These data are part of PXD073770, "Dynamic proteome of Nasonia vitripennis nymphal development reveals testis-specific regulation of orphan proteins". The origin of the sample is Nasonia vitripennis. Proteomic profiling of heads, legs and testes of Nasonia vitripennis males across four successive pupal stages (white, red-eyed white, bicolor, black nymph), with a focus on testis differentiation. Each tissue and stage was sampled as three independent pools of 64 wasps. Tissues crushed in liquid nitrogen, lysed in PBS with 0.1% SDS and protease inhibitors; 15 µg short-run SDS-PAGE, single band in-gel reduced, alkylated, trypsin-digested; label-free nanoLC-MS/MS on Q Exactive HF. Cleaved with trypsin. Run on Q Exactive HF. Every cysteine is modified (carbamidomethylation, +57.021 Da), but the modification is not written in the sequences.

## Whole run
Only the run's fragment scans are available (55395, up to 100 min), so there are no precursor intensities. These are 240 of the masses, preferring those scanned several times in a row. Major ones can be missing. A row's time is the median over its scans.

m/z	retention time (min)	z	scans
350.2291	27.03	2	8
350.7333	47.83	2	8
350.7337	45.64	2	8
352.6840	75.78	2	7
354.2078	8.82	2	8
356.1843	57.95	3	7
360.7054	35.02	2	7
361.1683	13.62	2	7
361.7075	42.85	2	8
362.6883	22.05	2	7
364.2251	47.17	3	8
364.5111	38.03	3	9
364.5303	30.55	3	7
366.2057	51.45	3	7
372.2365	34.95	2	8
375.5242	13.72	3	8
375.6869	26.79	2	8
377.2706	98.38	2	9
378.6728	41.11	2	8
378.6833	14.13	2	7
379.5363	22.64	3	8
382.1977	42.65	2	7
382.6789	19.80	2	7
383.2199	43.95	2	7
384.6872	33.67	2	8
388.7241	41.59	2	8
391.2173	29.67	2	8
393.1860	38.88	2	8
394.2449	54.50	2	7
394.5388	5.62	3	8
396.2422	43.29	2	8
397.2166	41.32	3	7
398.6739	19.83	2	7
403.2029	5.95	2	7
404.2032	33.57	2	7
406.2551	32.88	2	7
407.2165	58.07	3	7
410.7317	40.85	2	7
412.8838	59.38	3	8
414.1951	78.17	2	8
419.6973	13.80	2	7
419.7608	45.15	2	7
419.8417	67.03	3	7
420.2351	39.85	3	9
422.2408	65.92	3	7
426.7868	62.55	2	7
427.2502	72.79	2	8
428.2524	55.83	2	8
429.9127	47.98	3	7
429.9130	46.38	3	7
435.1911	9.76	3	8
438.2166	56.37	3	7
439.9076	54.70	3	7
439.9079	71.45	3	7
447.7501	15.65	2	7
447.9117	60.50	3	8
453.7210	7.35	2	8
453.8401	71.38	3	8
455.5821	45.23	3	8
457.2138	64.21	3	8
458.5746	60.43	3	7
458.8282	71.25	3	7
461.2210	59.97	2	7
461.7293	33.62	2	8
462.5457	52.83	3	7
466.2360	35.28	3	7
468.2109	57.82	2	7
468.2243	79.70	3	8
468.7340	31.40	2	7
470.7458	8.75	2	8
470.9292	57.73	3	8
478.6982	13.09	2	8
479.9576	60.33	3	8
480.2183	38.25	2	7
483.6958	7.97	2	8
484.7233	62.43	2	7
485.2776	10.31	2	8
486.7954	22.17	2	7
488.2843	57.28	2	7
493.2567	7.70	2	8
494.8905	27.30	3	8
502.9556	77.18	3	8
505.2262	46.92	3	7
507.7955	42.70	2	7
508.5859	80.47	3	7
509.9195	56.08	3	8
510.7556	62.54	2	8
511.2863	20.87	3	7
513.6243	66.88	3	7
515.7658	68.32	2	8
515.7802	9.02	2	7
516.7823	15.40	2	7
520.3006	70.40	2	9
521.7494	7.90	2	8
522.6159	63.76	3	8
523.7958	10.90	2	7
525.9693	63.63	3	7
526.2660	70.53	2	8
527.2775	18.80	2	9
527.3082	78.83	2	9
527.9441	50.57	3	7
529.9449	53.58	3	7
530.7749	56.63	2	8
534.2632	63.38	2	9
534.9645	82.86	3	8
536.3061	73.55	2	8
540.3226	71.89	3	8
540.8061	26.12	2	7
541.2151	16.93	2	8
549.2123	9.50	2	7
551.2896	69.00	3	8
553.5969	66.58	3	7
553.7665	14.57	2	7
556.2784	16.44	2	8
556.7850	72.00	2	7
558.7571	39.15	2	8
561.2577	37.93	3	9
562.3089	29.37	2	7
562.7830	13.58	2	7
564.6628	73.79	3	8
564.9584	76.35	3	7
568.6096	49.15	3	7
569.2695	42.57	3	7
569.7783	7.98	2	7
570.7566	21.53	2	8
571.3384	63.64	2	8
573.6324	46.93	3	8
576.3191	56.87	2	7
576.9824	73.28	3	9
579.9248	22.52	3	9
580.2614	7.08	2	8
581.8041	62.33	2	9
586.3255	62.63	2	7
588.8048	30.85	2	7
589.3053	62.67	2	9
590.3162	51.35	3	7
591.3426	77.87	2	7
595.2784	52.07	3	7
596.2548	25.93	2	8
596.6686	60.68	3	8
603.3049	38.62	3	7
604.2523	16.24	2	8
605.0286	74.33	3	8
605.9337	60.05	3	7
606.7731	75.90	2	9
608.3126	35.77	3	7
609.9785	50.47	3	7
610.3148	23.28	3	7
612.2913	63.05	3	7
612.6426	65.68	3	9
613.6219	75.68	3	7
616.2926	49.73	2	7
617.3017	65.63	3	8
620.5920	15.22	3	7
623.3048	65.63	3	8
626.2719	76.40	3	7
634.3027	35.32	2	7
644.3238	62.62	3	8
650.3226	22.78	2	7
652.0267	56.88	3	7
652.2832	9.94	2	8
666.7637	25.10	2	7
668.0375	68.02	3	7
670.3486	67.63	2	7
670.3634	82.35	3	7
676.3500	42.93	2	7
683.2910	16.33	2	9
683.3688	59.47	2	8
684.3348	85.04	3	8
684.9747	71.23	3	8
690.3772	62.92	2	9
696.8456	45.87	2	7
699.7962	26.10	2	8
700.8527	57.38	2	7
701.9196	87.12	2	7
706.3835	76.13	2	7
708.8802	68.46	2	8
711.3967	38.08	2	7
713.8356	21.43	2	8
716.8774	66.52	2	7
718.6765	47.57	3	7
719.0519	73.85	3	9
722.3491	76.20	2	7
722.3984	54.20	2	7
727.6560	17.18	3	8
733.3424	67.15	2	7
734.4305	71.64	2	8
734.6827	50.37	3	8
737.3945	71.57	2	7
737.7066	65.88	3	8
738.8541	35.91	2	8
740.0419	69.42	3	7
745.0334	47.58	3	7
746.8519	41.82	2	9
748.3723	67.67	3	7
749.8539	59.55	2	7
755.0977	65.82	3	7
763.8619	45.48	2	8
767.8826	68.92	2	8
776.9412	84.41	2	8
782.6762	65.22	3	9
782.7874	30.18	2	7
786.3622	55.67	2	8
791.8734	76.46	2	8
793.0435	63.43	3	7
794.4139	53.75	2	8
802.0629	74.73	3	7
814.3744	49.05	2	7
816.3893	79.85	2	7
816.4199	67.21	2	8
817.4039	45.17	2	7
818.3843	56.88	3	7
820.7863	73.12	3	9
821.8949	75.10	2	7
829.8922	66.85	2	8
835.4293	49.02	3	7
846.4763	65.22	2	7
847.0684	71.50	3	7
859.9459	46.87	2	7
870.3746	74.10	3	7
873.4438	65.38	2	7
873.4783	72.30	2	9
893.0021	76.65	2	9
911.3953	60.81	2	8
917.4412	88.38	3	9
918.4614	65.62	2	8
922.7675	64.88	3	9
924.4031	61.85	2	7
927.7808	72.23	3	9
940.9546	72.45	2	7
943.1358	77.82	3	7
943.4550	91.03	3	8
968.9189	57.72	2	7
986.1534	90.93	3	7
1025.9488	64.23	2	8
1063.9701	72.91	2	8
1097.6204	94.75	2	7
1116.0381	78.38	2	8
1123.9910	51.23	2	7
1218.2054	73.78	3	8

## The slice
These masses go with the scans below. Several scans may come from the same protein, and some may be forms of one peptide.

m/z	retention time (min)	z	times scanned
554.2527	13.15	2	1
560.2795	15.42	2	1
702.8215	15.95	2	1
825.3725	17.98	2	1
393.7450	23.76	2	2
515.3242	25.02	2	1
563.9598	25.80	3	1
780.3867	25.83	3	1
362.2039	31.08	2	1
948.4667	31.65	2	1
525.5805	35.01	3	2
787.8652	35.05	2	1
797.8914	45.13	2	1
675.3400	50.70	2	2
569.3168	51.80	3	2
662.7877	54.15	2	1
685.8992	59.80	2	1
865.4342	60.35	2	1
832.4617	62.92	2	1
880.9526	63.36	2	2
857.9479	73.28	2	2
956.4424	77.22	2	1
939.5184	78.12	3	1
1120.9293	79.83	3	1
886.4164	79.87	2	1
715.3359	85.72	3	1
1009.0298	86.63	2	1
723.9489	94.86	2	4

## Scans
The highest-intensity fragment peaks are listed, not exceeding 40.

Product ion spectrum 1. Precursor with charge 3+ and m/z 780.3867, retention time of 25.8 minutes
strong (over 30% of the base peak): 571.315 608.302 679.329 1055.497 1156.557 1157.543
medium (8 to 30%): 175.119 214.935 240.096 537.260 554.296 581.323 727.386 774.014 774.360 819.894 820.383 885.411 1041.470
Candidate sequences:
1. KNNTIPTSNNVTSSTTAATSSSR (90%)
From: E3 ubiquitin-protein ligase TRIP12 (A0A7M7QLQ5)
Fragment matches: y12 1156.557 | b5 571.315 | y11 1055.497 | y6 608.302 | y7 679.329 | b5-NH3 554.296 | y1 175.119 | y5 537.260

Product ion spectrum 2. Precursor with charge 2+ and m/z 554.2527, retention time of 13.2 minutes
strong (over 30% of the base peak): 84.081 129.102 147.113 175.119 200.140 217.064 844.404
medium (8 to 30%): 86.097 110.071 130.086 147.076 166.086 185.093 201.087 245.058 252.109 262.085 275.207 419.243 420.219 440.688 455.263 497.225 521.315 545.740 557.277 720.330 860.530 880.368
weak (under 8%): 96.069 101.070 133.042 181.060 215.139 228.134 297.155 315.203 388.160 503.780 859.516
Candidate sequences:
1. NLCYHGSTR (99%)
From: E3 ubiquitin-protein ligase TRIP12 (A0A7M7QLQ5)
Fragment matches: a2 200.140 | y1 175.119 | y6 720.330 | Imm-L/I 86.097 | y7 880.368 | y5 557.277 | y7++ 440.688 | Imm-H 110.071 | y4 420.219 | p-NH3++ 545.740 | y8++ 497.225 | Imm-C(cam) 133.042 | b2 228.134 | b3 388.160

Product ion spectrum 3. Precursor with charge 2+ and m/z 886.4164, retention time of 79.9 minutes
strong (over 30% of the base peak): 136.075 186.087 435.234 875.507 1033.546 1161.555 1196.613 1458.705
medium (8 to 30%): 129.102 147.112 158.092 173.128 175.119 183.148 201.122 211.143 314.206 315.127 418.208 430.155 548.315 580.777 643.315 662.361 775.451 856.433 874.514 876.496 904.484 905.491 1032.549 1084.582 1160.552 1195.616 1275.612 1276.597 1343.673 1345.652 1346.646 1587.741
Candidate sequences:
1. NAEDFYQELNIPYR (99%)
From: serine--tRNA ligase (100114394, A0A7M7G4X7)
Fragment matches: y3 435.234 | b2 186.087 | Imm-Y 136.075 | y1 175.119 | a2 158.092 | y8 1032.549 | y7 904.484 | y5 662.361 | y6 775.451 | y9 1195.616 | b4 430.155 | y4 548.315 | b3 315.127 | int. IP-CO 183.148 | int. IP 211.143 | y3-NH3 418.208

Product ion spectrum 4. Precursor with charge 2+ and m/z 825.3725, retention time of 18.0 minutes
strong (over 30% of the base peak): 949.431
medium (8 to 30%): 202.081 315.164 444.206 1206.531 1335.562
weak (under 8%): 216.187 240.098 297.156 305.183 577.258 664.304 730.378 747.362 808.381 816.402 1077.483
Candidate sequences:
1. NSLEEQPSTSGSGSNR (90%)
From: E3 ubiquitin-protein ligase TRIP12 (A0A7M7QLQ5)
Fragment matches: y10 949.431 | b3 315.164 | y13 1335.562 | y12 1206.531 | b4 444.206 | b2 202.081 | y11 1077.483 | b3-H2O 297.156 | y7 664.304 | y6 577.258

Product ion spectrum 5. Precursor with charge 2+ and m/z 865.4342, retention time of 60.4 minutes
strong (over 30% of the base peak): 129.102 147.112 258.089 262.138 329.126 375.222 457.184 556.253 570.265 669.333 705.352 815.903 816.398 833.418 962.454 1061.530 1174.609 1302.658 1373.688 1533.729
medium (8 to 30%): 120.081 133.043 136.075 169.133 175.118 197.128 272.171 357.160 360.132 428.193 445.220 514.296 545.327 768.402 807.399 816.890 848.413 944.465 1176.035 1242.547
Candidate sequences:
1. VPCAQIVEQCGILDK (99%)
From: E3 ubiquitin-protein ligase TRIP12 (A0A7M7QLQ5)
Fragment matches: y9 1061.530 | y7-NH3 816.398 | y14++ 815.903 | y10 1174.609 | y8 962.454 | y1-H2O 129.102 | y12 1373.688 | y1 147.112 | y11 1302.658 | int. PCAQ 457.184 | y2 262.138 | y13 1533.729 | b6 669.333 | y7 833.418 | y3 375.222 | int. PCAQI 570.265 | int. PCA 329.126 | b5 556.253 | int. PC 258.089 | y6 705.352 | a2 169.133 | b3 357.160 | b4 428.193 | b2 197.128 | y5 545.327 | b7 768.402 | Imm-C(cam) 133.043 | int. CAQ 360.132 | b11 1242.547

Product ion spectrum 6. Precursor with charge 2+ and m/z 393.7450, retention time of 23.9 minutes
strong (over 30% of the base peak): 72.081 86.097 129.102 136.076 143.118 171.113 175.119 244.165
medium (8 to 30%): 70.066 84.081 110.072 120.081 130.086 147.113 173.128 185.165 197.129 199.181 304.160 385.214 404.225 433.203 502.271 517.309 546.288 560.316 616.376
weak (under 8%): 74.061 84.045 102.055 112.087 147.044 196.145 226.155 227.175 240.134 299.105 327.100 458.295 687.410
Candidate sequences:
1. VAVLTQR (99%)
From: E3 ubiquitin-protein ligase TRIP12 (A0A7M7QLQ5)
Fragment matches: Imm-L/I 86.097 | Imm-V 72.081 | y1 175.119 | b2 171.113 | a2 143.118 | y4 517.309 | y5 616.376 | y3 404.225 | Imm-Q-NH3 84.045 | y6 687.410 | Imm-R-NH3 112.087 | Imm-T 74.061

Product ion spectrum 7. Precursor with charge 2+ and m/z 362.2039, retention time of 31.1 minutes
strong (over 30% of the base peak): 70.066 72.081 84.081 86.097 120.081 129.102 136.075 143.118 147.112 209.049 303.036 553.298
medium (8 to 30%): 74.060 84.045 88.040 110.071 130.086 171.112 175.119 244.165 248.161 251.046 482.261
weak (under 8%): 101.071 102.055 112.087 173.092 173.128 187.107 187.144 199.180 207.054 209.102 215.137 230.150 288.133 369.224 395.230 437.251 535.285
Candidate sequences:
1. GLASFTK (99%)
From: E3 ubiquitin-protein ligase TRIP12 (A0A7M7QLQ5)
Fragment matches: a2 143.118 | Imm-L/I 86.097 | Imm-F 120.081 | y1-H2O 129.102 | y1 147.112 | Imm-K-NH3 84.081 | y5 553.298 | b2 171.112 | y2 248.161 | y1-NH3 130.086 | Imm-T 74.060 | y4 482.261 | y2-H2O 230.150 | y5-H2O 535.285 | y3 395.230

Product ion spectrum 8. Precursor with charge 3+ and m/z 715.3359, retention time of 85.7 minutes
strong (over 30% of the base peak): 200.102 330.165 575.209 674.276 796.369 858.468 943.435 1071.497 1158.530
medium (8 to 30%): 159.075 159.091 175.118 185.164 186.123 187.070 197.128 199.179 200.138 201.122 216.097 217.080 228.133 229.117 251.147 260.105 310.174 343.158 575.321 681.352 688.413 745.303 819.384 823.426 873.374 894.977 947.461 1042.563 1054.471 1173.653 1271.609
Candidate sequences:
1. DAMQEVAQLSQFDEELYK (99%)
From: serine--tRNA ligase (100114394, A0A7M7G4X7)
Fragment matches: y7 943.435 | y9 1158.530 | y6 796.369 | y8 1071.497 | int. AQ 200.102 | b5 575.209 | b6 674.276 | y10 1271.609 | y8-NH3 1054.471 | y2 310.174 | b2 187.070 | int. LS 201.122 | a2 159.075 | b8 873.374 | int. MQ 260.105 | int. EV 229.117 | int. SQ 216.097

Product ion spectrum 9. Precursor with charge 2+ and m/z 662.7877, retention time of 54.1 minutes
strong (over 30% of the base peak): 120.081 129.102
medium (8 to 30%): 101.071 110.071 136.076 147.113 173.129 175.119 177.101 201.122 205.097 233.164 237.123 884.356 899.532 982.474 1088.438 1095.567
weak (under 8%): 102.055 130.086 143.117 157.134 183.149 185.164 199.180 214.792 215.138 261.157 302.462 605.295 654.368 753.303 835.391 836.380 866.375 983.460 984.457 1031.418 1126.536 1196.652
Candidate sequences:
1. AIHECSEGFGFA (90%)
From: E3 ubiquitin-protein ligase TRIP12 (A0A7M7QLQ5)
Fragment matches: Imm-F 120.081 | b10 1088.438 | b8 884.356 | Imm-H 110.071 | y2 237.123 | Imm-E 102.055 | b9 1031.418 | a2 157.134

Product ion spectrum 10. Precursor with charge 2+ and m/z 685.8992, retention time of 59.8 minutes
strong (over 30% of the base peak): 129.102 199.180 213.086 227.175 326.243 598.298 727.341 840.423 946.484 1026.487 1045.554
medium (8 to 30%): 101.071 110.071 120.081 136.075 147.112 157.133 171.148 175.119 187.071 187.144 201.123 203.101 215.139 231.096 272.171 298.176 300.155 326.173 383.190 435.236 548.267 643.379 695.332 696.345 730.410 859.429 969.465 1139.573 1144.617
Candidate sequences:
1. LLVVSESPLTANK (99%)
From: E3 ubiquitin-protein ligase TRIP12 (A0A7M7QLQ5)
Fragment matches: b2 227.175 | y9 946.484 | a2 199.180 | y10 1045.554 | b3 326.243 | y1-H2O 129.102 | y11 1144.617 | y6 643.379 | y1 147.112 | y7 730.410 | int. SPL 298.176

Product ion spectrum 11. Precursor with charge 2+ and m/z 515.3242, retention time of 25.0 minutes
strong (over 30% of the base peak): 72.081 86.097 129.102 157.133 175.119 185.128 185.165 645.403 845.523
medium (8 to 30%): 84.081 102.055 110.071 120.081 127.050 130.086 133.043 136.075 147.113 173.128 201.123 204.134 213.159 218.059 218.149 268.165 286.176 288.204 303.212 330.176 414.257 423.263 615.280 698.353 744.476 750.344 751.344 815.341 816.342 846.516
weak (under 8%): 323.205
Candidate sequences:
1. ALTVTQIKR (99%)
From: serine--tRNA ligase (100114394, A0A7M7G4X7)
Fragment matches: Imm-L/I 86.097 | a2 157.133 | y5 645.403 | Imm-V 72.081 | b2 185.128 | y7 845.523 | y1 175.119 | y7++ 423.263 | Imm-K-NH3 84.081 | y6 744.476 | int. TV-CO 173.128 | b3 286.176 | b3-H2O 268.165 | int. TV 201.123 | y7-H2O++ 414.257 | y2 303.212 | y5++ 323.205

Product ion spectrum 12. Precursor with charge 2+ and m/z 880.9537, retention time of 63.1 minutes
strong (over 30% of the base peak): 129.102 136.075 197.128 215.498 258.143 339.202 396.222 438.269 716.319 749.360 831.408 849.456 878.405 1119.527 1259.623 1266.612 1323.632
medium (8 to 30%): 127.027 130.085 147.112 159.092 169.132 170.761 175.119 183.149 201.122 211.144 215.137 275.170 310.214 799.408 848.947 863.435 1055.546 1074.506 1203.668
Candidate sequences:
1. VPLQGFGALEGM(ox)NGVQK (99%)
From: E3 ubiquitin-protein ligase TRIP12 (A0A7M7QLQ5)
Fragment matches: y13 1323.632 | int. PLQ 339.202 | b2 197.128 | y1-H2O 129.102 | y8 878.405 | y16++ 831.408 | b4 438.269 | y7 749.360 | y12 1266.612 | p-CH4SO++ M+1 849.456 | int. PLQG 396.222 | y2-NH3 258.143 | y11-CH4SO 1055.546 | p-CH4SO++ 848.947 | y1-NH3 130.085 | y2 275.170 | int. PL-CO 183.149 | b3 310.214 | int. PL 211.144 | a2 169.132 | y1 147.112

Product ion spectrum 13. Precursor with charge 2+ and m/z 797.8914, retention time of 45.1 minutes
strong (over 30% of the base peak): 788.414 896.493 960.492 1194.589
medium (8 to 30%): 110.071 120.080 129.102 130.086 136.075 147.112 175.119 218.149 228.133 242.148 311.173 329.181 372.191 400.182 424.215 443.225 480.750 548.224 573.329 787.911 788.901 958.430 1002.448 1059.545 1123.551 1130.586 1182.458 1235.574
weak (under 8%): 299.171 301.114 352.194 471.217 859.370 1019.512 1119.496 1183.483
Candidate sequences:
1. GDAGVAYPATM(ox)AGAGLR with an M+1 precursor (90%)
From: E3 ubiquitin-protein ligase TRIP12 (A0A7M7QLQ5)
Fragment matches: y10 960.492 | y10-CH4SO 896.493 | y12 1194.589 | Imm-Y 136.075 | y12-CH4SO 1130.586 | y11 1123.551 | int. AGV 228.133 | int. AGL 242.148 | b5 400.182 | y1 175.119 | a6 443.225 | y10++ 480.750 | b6 471.217 | b4 301.114 | int. AGVA 299.171

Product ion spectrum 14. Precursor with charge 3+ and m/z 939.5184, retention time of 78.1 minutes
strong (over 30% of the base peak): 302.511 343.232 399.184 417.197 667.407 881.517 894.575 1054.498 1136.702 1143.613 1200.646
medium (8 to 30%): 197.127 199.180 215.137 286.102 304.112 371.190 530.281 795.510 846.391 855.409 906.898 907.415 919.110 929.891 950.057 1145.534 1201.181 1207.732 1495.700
Candidate sequences: none found

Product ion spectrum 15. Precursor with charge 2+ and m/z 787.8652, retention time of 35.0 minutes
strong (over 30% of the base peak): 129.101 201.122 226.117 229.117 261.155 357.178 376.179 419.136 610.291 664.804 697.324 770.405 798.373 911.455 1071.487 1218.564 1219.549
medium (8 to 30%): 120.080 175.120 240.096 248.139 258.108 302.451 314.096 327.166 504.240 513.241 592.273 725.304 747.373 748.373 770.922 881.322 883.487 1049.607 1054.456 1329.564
Candidate sequences:
1. VEQFCLTSPHDNK (99%)
From: serine--tRNA ligase (100114394, A0A7M7G4X7)
Fragment matches: y5 610.291 | y9 1071.487 | y10 1218.564 | y7 798.373 | b3 357.178 | a2 201.122 | y6 697.324 | b2 229.117 | y8 911.455 | y1-H2O 129.101 | y2 261.155 | y11-H2O++ 664.804 | y3 376.179 | y4 513.241 | int. EQ 258.108 | int. EQ-H2O 240.096 | y5-H2O 592.273 | y9-NH3 1054.456 | b4 504.240 | Imm-F 120.080

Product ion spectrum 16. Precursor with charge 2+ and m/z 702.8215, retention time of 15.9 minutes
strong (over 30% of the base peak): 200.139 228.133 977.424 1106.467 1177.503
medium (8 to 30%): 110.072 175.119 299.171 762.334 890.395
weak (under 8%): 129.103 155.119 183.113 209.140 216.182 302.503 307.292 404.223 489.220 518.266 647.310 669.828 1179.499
Candidate sequences:
1. NIAESQDENAGTR (99%)
From: E3 ubiquitin-protein ligase TRIP12 (A0A7M7QLQ5)
Fragment matches: a2 200.139 | y11 1177.503 | b2 228.133 | y9 977.424 | y10 1106.467 | b3 299.171 | y7 762.334 | y1 175.119 | y8 890.395 | y6 647.310 | y9++ 489.220 | y5 518.266 | y4 404.223

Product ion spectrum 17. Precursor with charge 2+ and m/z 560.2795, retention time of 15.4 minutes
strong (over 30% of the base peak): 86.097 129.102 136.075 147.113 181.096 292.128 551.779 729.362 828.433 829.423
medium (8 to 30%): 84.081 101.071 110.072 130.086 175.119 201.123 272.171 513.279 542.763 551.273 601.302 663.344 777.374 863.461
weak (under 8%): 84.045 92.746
Candidate sequences:
1. YQVQQSNPR (99%)
From: E3 ubiquitin-protein ligase TRIP12 (A0A7M7QLQ5)
Fragment matches: Imm-Y 136.075 | y7 828.433 | b2 292.128 | y6 729.362 | y5 601.302 | y2 272.171 | y1 175.119 | p-H2O++ 551.273 | Imm-Q 101.071 | Imm-Q-NH3 84.045

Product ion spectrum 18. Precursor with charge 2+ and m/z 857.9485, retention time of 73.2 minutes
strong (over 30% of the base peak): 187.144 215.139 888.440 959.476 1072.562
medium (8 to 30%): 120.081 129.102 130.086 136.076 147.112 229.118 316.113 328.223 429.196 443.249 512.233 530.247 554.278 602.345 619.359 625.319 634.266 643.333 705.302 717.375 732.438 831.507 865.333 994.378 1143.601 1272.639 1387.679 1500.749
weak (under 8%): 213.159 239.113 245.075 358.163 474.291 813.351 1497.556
Candidate sequences:
1. TLIDEAIAGNDQDLVK (99%)
From: serine--tRNA ligase (100114394, A0A7M7G4X7)
Fragment matches: y9 959.476 | y8 888.440 | b2 215.139 | a2 187.144 | y10 1072.562 | y11 1143.601 | b6-H2O 625.319 | b6 643.333 | y1-H2O 129.102 | y1 147.112 | int. IDEA 429.196 | int. DEA 316.113 | int. ID 229.118 | y14 1500.749 | y12 1272.639 | y1-NH3 130.086 | b4 443.249 | y5 602.345 | b5-H2O 554.278 | y6 717.375 | b3 328.223 | int. IDE 358.163 | int. LV 213.159 | y4 474.291 | int. DE 245.075
Further peaks fit a co-eluting peptide: HTVPALLVLQDCDIECAGADDEK (3+), giving b2 239.113 | b6 619.359 | y6 634.266 | y7 705.302 | b7 732.438 | b8 831.507 | y8 865.333 | y9 994.378

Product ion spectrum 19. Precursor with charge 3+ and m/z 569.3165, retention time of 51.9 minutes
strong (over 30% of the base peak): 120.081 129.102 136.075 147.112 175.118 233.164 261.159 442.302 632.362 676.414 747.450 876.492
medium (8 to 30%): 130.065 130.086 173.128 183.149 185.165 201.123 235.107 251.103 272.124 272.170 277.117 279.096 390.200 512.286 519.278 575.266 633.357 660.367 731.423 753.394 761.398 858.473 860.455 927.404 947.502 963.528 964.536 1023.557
Candidate sequences:
1. FKDVGLVDTVIEKDK (90%)
From: serine--tRNA ligase (100114394, A0A7M7G4X7)
Fragment matches: y1-H2O 129.102 | Imm-F 120.081 | y5 632.362 | y1 147.112 | y8 947.502 | b6 660.367 | y1-NH3 130.086 | y4 519.278 | int. DVG 272.124 | y6 731.423

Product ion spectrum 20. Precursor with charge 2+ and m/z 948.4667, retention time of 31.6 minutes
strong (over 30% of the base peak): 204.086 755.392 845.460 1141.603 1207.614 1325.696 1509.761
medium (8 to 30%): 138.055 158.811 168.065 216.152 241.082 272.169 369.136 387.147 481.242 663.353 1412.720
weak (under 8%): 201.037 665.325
Candidate sequences:
1. EEQPSPSPAQPGPPPQPR (90%)
From: E3 ubiquitin-protein ligase TRIP12 (A0A7M7QLQ5)
Fragment matches: y8 845.460 | y13 1325.696 | y15++ 755.392 | y11 1141.603 | y15 1509.761 | y13++ 663.353 | y14 1412.720 | b3-H2O 369.136 | b3 387.147 | y2 272.169 | b2-H2O 241.082

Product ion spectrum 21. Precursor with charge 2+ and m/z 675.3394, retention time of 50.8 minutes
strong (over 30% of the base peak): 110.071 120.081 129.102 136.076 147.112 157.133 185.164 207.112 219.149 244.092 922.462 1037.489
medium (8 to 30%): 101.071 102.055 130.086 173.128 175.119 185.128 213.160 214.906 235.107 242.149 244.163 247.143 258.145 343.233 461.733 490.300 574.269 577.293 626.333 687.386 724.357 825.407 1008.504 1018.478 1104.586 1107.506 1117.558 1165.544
Candidate sequences:
1. AIQDPTFSDSIR (99%)
From: E3 ubiquitin-protein ligase TRIP12 (A0A7M7QLQ5)
Fragment matches: y8 922.462 | Imm-F 120.081 | a2 157.133 | y9 1037.489 | y1 175.119 | Imm-Q 101.071 | b2 185.128 | y8++ 461.733 | y5 577.293 | y6 724.357 | y10 1165.544 | y7 825.407 | y10-H2O++ 574.269

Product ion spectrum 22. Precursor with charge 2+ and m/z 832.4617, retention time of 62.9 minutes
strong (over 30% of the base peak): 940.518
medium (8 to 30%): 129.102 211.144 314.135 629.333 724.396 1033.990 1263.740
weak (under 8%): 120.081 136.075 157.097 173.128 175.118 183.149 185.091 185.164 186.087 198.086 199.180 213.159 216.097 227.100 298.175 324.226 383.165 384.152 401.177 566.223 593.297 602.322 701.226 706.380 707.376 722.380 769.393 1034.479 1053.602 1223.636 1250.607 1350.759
Candidate sequences:
1. GQQSPLIPTLPSQAAR (90%)
From: E3 ubiquitin-protein ligase TRIP12 (A0A7M7QLQ5)
Fragment matches: y9 940.518 | y12 1263.740 | y6 629.333 | int. PL 211.144 | b7 724.396 | y10 1053.602 | int. QS 216.097 | b2 186.087 | y1 175.118 | y13 1350.759 | int. SP 185.091 | b4 401.177 | int. SP-CO 157.097 | b7-NH3 707.376 | b4-H2O 383.165 | b7-H2O 706.380 | int. PL-CO 183.149 | b4-NH3 384.152 | int. SPL 298.175 | int. PLI 324.226 | int. QS-H2O 198.086 | b6-H2O 593.297

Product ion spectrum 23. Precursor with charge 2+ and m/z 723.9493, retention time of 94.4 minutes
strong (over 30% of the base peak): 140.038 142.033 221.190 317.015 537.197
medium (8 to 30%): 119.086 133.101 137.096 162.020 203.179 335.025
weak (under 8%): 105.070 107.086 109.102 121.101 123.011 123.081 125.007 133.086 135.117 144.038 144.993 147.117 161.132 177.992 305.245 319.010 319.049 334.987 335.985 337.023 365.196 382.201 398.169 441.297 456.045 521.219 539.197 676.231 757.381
Candidate sequences: no reliable match

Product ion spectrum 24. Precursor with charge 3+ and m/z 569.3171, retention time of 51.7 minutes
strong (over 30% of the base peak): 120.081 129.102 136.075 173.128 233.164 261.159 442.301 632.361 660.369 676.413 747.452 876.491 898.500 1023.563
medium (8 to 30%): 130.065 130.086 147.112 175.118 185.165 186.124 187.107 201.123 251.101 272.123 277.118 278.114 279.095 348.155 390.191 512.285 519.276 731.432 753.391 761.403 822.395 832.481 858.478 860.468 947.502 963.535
The same precursor as scan 19 and at about the same time. Recurring here: that scan's b6, y1, y4, y5, y6 and y8.
Candidate sequences:
1. FKDVGLVDTVIEKDK (99%)
From: serine--tRNA ligase (100114394, A0A7M7G4X7)
Fragment matches: y1-H2O 129.102 | Imm-F 120.081 | y5 632.361 | b6 660.369 | y8 947.502 | y1 147.112 | y4 519.276 | y1-NH3 130.086 | y6 731.432 | y7 832.481 | int. DVG 272.123 | y3-NH3++ 187.107

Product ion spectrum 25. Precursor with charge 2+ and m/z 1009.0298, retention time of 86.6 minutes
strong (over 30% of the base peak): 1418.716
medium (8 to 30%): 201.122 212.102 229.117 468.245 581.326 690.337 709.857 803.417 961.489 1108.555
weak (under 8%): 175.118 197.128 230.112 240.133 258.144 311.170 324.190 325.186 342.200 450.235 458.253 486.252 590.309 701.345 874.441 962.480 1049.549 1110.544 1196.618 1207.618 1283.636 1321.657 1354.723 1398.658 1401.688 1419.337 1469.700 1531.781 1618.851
Candidate sequences:
1. EVLGSLPNVFSALCLNQR (99%)
From: E3 ubiquitin-protein ligase TRIP12 (A0A7M7QLQ5)
Fragment matches: y12 1418.716 | y9 1108.555 | y8 961.489 | b5-H2O 468.245 | y5 690.337 | b2 229.117 | a2 201.122 | int. PN 212.102 | y6 803.417 | y12++ 709.857 | b6-H2O 581.326 | y7 874.441 | y13 1531.781 | y12-NH3 1401.688 | int. LGS 258.144 | int. LGS-H2O 240.133 | y1 175.118 | int. PNV 311.170 | y11 1321.657 | y10 1207.618 | int. LPN 325.186 | b5 486.252 | y14 1618.851 | b3-H2O 324.190 | b12-H2O 1196.618 | y12-NH3++ 701.345 | b3 342.200

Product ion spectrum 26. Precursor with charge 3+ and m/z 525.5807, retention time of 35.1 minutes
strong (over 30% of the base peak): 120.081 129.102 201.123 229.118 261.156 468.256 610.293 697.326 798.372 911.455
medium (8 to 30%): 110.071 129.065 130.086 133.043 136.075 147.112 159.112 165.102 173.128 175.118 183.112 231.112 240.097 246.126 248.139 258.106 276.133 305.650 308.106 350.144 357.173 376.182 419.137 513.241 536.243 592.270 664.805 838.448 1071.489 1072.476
Same neutral mass as scan 15, at another charge and at about the same time. The peaks in common include that scan's y2, y3, y4, y5, y6, y7, y8 and y9.
Candidate sequences:
1. VEQFCLTSPHDNK (99%)
From: serine--tRNA ligase (100114394, A0A7M7G4X7)
Fragment matches: a2 201.123 | y5 610.293 | y7 798.372 | b2 229.118 | y1-H2O 129.102 | y8 911.455 | y2 261.156 | Imm-F 120.081 | y6 697.326 | y1 147.112 | y4 513.241 | y9 1071.489 | Imm-H 110.071 | Imm-C(cam) 133.043 | y11-H2O++ 664.805 | int. EQ-H2O 240.097 | int. FC 308.106 | y3 376.182 | int. QF-CO 248.139 | int. EQ 258.106 | y9++ 536.243 | y1-NH3 130.086 | b3 357.173 | int. PHD 350.144 | y5++ 305.650 | int. QF 276.133

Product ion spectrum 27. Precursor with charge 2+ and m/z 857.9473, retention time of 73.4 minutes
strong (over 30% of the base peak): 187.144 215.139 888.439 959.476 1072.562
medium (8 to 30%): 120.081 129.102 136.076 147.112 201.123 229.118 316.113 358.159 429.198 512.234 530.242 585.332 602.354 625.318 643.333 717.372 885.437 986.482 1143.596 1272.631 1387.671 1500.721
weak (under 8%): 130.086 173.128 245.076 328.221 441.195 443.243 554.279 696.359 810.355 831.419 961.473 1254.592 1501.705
Same precursor as scan 18 and at about the same time. The peaks in common include that scan's y1, y5, y6, y8, y9, y10, y11 and y12.
Candidate sequences:
1. TLIDEAIAGNDQDLVK (99%)
From: serine--tRNA ligase (100114394, A0A7M7G4X7)
Fragment matches: y9 959.476 | y8 888.439 | b2 215.139 | a2 187.144 | y10 1072.562 | y13 1387.671 | y11 1143.596 | b6 643.333 | b6-H2O 625.318 | int. IDEA 429.198 | y1-H2O 129.102 | int. DEA 316.113 | y1 147.112 | y5 602.354 | int. ID 229.118 | y12 1272.631 | y6 717.372 | int. ID-CO 201.123 | int. IDE 358.159 | y1-NH3 130.086 | b4 443.243 | y7 831.419 | b5-H2O 554.279 | b3 328.221 | int. DE 245.076

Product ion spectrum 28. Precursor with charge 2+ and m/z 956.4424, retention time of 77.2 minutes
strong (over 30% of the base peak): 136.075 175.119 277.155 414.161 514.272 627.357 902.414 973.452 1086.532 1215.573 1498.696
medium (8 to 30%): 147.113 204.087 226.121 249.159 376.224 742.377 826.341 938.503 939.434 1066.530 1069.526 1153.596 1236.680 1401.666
Candidate sequences:
1. SPDNPWELACDLPQNR (90%)
From: E3 ubiquitin-protein ligase TRIP12 (A0A7M7QLQ5)
Fragment matches: y4 514.272 | y8 973.452 | y9 1086.532 | y12 1498.696 | y7 902.414 | y5 627.357 | y10 1215.573 | b4 414.161 | y1 175.119 | y11 1401.666 | b7 826.341 | b8 939.434 | y6 742.377

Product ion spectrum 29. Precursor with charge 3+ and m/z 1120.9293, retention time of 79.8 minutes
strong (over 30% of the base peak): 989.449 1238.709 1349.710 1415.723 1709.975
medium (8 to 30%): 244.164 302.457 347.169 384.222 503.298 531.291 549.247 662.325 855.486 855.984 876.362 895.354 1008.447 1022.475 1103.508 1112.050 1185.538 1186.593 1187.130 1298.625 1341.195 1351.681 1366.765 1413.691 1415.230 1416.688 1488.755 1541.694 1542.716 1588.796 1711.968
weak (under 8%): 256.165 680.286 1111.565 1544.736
Candidate sequences:
1. AIAQFMPTQYQEEIPFVKPAPIDEVEIKK with an M+1 precursor (60%)
2. another sequence or form (40%)
From: serine--tRNA ligase (100114394, A0A7M7G4X7), if the peptide is right
Fragment matches: y23++ 1349.710 | y15 1709.975 | y24++ M+1 1415.723 | y11 1238.709 | y24++ 1415.230 | b5 531.291 | int. AQF 347.169 | y25++ 1488.755 | y15++ M+1 855.984 | b4 384.222 | b6 662.325 | b25-NH3++ 1413.691 | y23-NH3++ 1341.195 | y12 1366.765 | y15++ 855.486 | a5 503.298 | b3 256.165

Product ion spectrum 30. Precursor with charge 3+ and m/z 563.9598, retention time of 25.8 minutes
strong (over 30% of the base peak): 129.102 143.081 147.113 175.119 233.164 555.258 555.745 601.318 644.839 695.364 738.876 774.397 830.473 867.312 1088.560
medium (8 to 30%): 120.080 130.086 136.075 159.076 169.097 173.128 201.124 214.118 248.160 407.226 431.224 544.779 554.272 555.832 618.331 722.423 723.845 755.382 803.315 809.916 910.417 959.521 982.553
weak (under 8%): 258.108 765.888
Candidate sequences:
1. AAASTSIEEPVRETTK (99%)
From: E3 ubiquitin-protein ligase TRIP12 (A0A7M7QLQ5)
Fragment matches: b2 143.081 | y14++ 774.397 | y1-H2O 129.102 | y13++ 738.876 | y9 1088.560 | y7 830.473 | y1 147.113 | y11++ 644.839 | y12++ 695.364 | y10++ 601.318 | b3 214.118 | y7-NH3++ 407.226 | y1-NH3 130.086 | int. SI-CO 173.128 | y8 959.521 | int. AS 159.076 | y9++ 544.779 | y2 248.160 | int. SI 201.124 | y15++ 809.916 | y14-NH3++ 765.888

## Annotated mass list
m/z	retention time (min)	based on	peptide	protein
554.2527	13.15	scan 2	NLCYHGSTR	E3 ubiquitin-protein ligase TRIP12 (A0A7M7QLQ5)
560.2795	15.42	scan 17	YQVQQSNPR	E3 ubiquitin-protein ligase TRIP12 (A0A7M7QLQ5)
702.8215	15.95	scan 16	NIAESQDENAGTR	E3 ubiquitin-protein ligase TRIP12 (A0A7M7QLQ5)
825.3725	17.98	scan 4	NSLEEQPSTSGSGSNR	E3 ubiquitin-protein ligase TRIP12 (A0A7M7QLQ5)
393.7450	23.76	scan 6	VAVLTQR	E3 ubiquitin-protein ligase TRIP12 (A0A7M7QLQ5)
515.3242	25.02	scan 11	ALTVTQIKR	serine--tRNA ligase (A0A7M7G4X7)
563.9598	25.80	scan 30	AAASTSIEEPVRETTK	E3 ubiquitin-protein ligase TRIP12 (A0A7M7QLQ5)
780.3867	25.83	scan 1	KNNTIPTSNNVTSSTTAATSSSR	E3 ubiquitin-protein ligase TRIP12 (A0A7M7QLQ5)
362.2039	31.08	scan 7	GLASFTK	E3 ubiquitin-protein ligase TRIP12 (A0A7M7QLQ5)
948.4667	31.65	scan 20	EEQPSPSPAQPGPPPQPR	E3 ubiquitin-protein ligase TRIP12 (A0A7M7QLQ5)
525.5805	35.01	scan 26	VEQFCLTSPHDNK	serine--tRNA ligase (A0A7M7G4X7)
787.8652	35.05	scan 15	VEQFCLTSPHDNK	serine--tRNA ligase (A0A7M7G4X7)
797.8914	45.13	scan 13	GDAGVAYPATM(ox)AGAGLR with an M+1 precursor	E3 ubiquitin-protein ligase TRIP12 (A0A7M7QLQ5)
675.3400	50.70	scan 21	AIQDPTFSDSIR	E3 ubiquitin-protein ligase TRIP12 (A0A7M7QLQ5)
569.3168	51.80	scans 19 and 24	FKDVGLVDTVIEKDK	serine--tRNA ligase (A0A7M7G4X7)
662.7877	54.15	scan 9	AIHECSEGFGFA	E3 ubiquitin-protein ligase TRIP12 (A0A7M7QLQ5)
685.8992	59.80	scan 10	LLVVSESPLTANK	E3 ubiquitin-protein ligase TRIP12 (A0A7M7QLQ5)
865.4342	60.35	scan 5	VPCAQIVEQCGILDK	E3 ubiquitin-protein ligase TRIP12 (A0A7M7QLQ5)
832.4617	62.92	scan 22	GQQSPLIPTLPSQAAR	E3 ubiquitin-protein ligase TRIP12 (A0A7M7QLQ5)
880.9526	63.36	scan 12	VPLQGFGALEGM(ox)NGVQK	E3 ubiquitin-protein ligase TRIP12 (A0A7M7QLQ5)
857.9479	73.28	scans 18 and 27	TLIDEAIAGNDQDLVK	serine--tRNA ligase (A0A7M7G4X7)
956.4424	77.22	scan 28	SPDNPWELACDLPQNR	E3 ubiquitin-protein ligase TRIP12 (A0A7M7QLQ5)
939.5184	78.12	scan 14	no label	-
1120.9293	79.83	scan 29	AIAQFMPTQYQEEIPFVKPAPIDEVEIKK with an M+1 precursor (uncertain)	serine--tRNA ligase (A0A7M7G4X7), if the peptide is right
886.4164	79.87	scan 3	NAEDFYQELNIPYR	serine--tRNA ligase (A0A7M7G4X7)
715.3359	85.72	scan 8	DAMQEVAQLSQFDEELYK	serine--tRNA ligase (A0A7M7G4X7)
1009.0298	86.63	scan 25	EVLGSLPNVFSALCLNQR	E3 ubiquitin-protein ligase TRIP12 (A0A7M7QLQ5)
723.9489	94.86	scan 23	no label	-

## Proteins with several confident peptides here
- Scans 1, 2, 4, 5, 6, 7, 9, 10, 12, 13, 16, 17, 20, 21, 22, 25, 28 and 30: 18 peptides of E3 ubiquitin-protein ligase TRIP12 (A0A7M7QLQ5). These scans cover residues 72-87, 585-596, 666-690, 830-847, 1180-1195, 1508-1523, 1586-1598, 1628-1642, 1646-1658, 1700-1706, 2044-2066, 2634-2642, 3228-3244, 3281-3289, 3640-3655, 4298-4314 and 4355-4366 of its 4366 residues.
- Scans 3, 8, 11, 15, 18, 19, 24, 26 and 27: 6 peptides of serine--tRNA ligase (100114394, A0A7M7G4X7). These scans cover residues 27-41, 99-107, 110-125, 233-250, 325-337 and 348-361 of its 494 residues. Scan 29 may belong here too.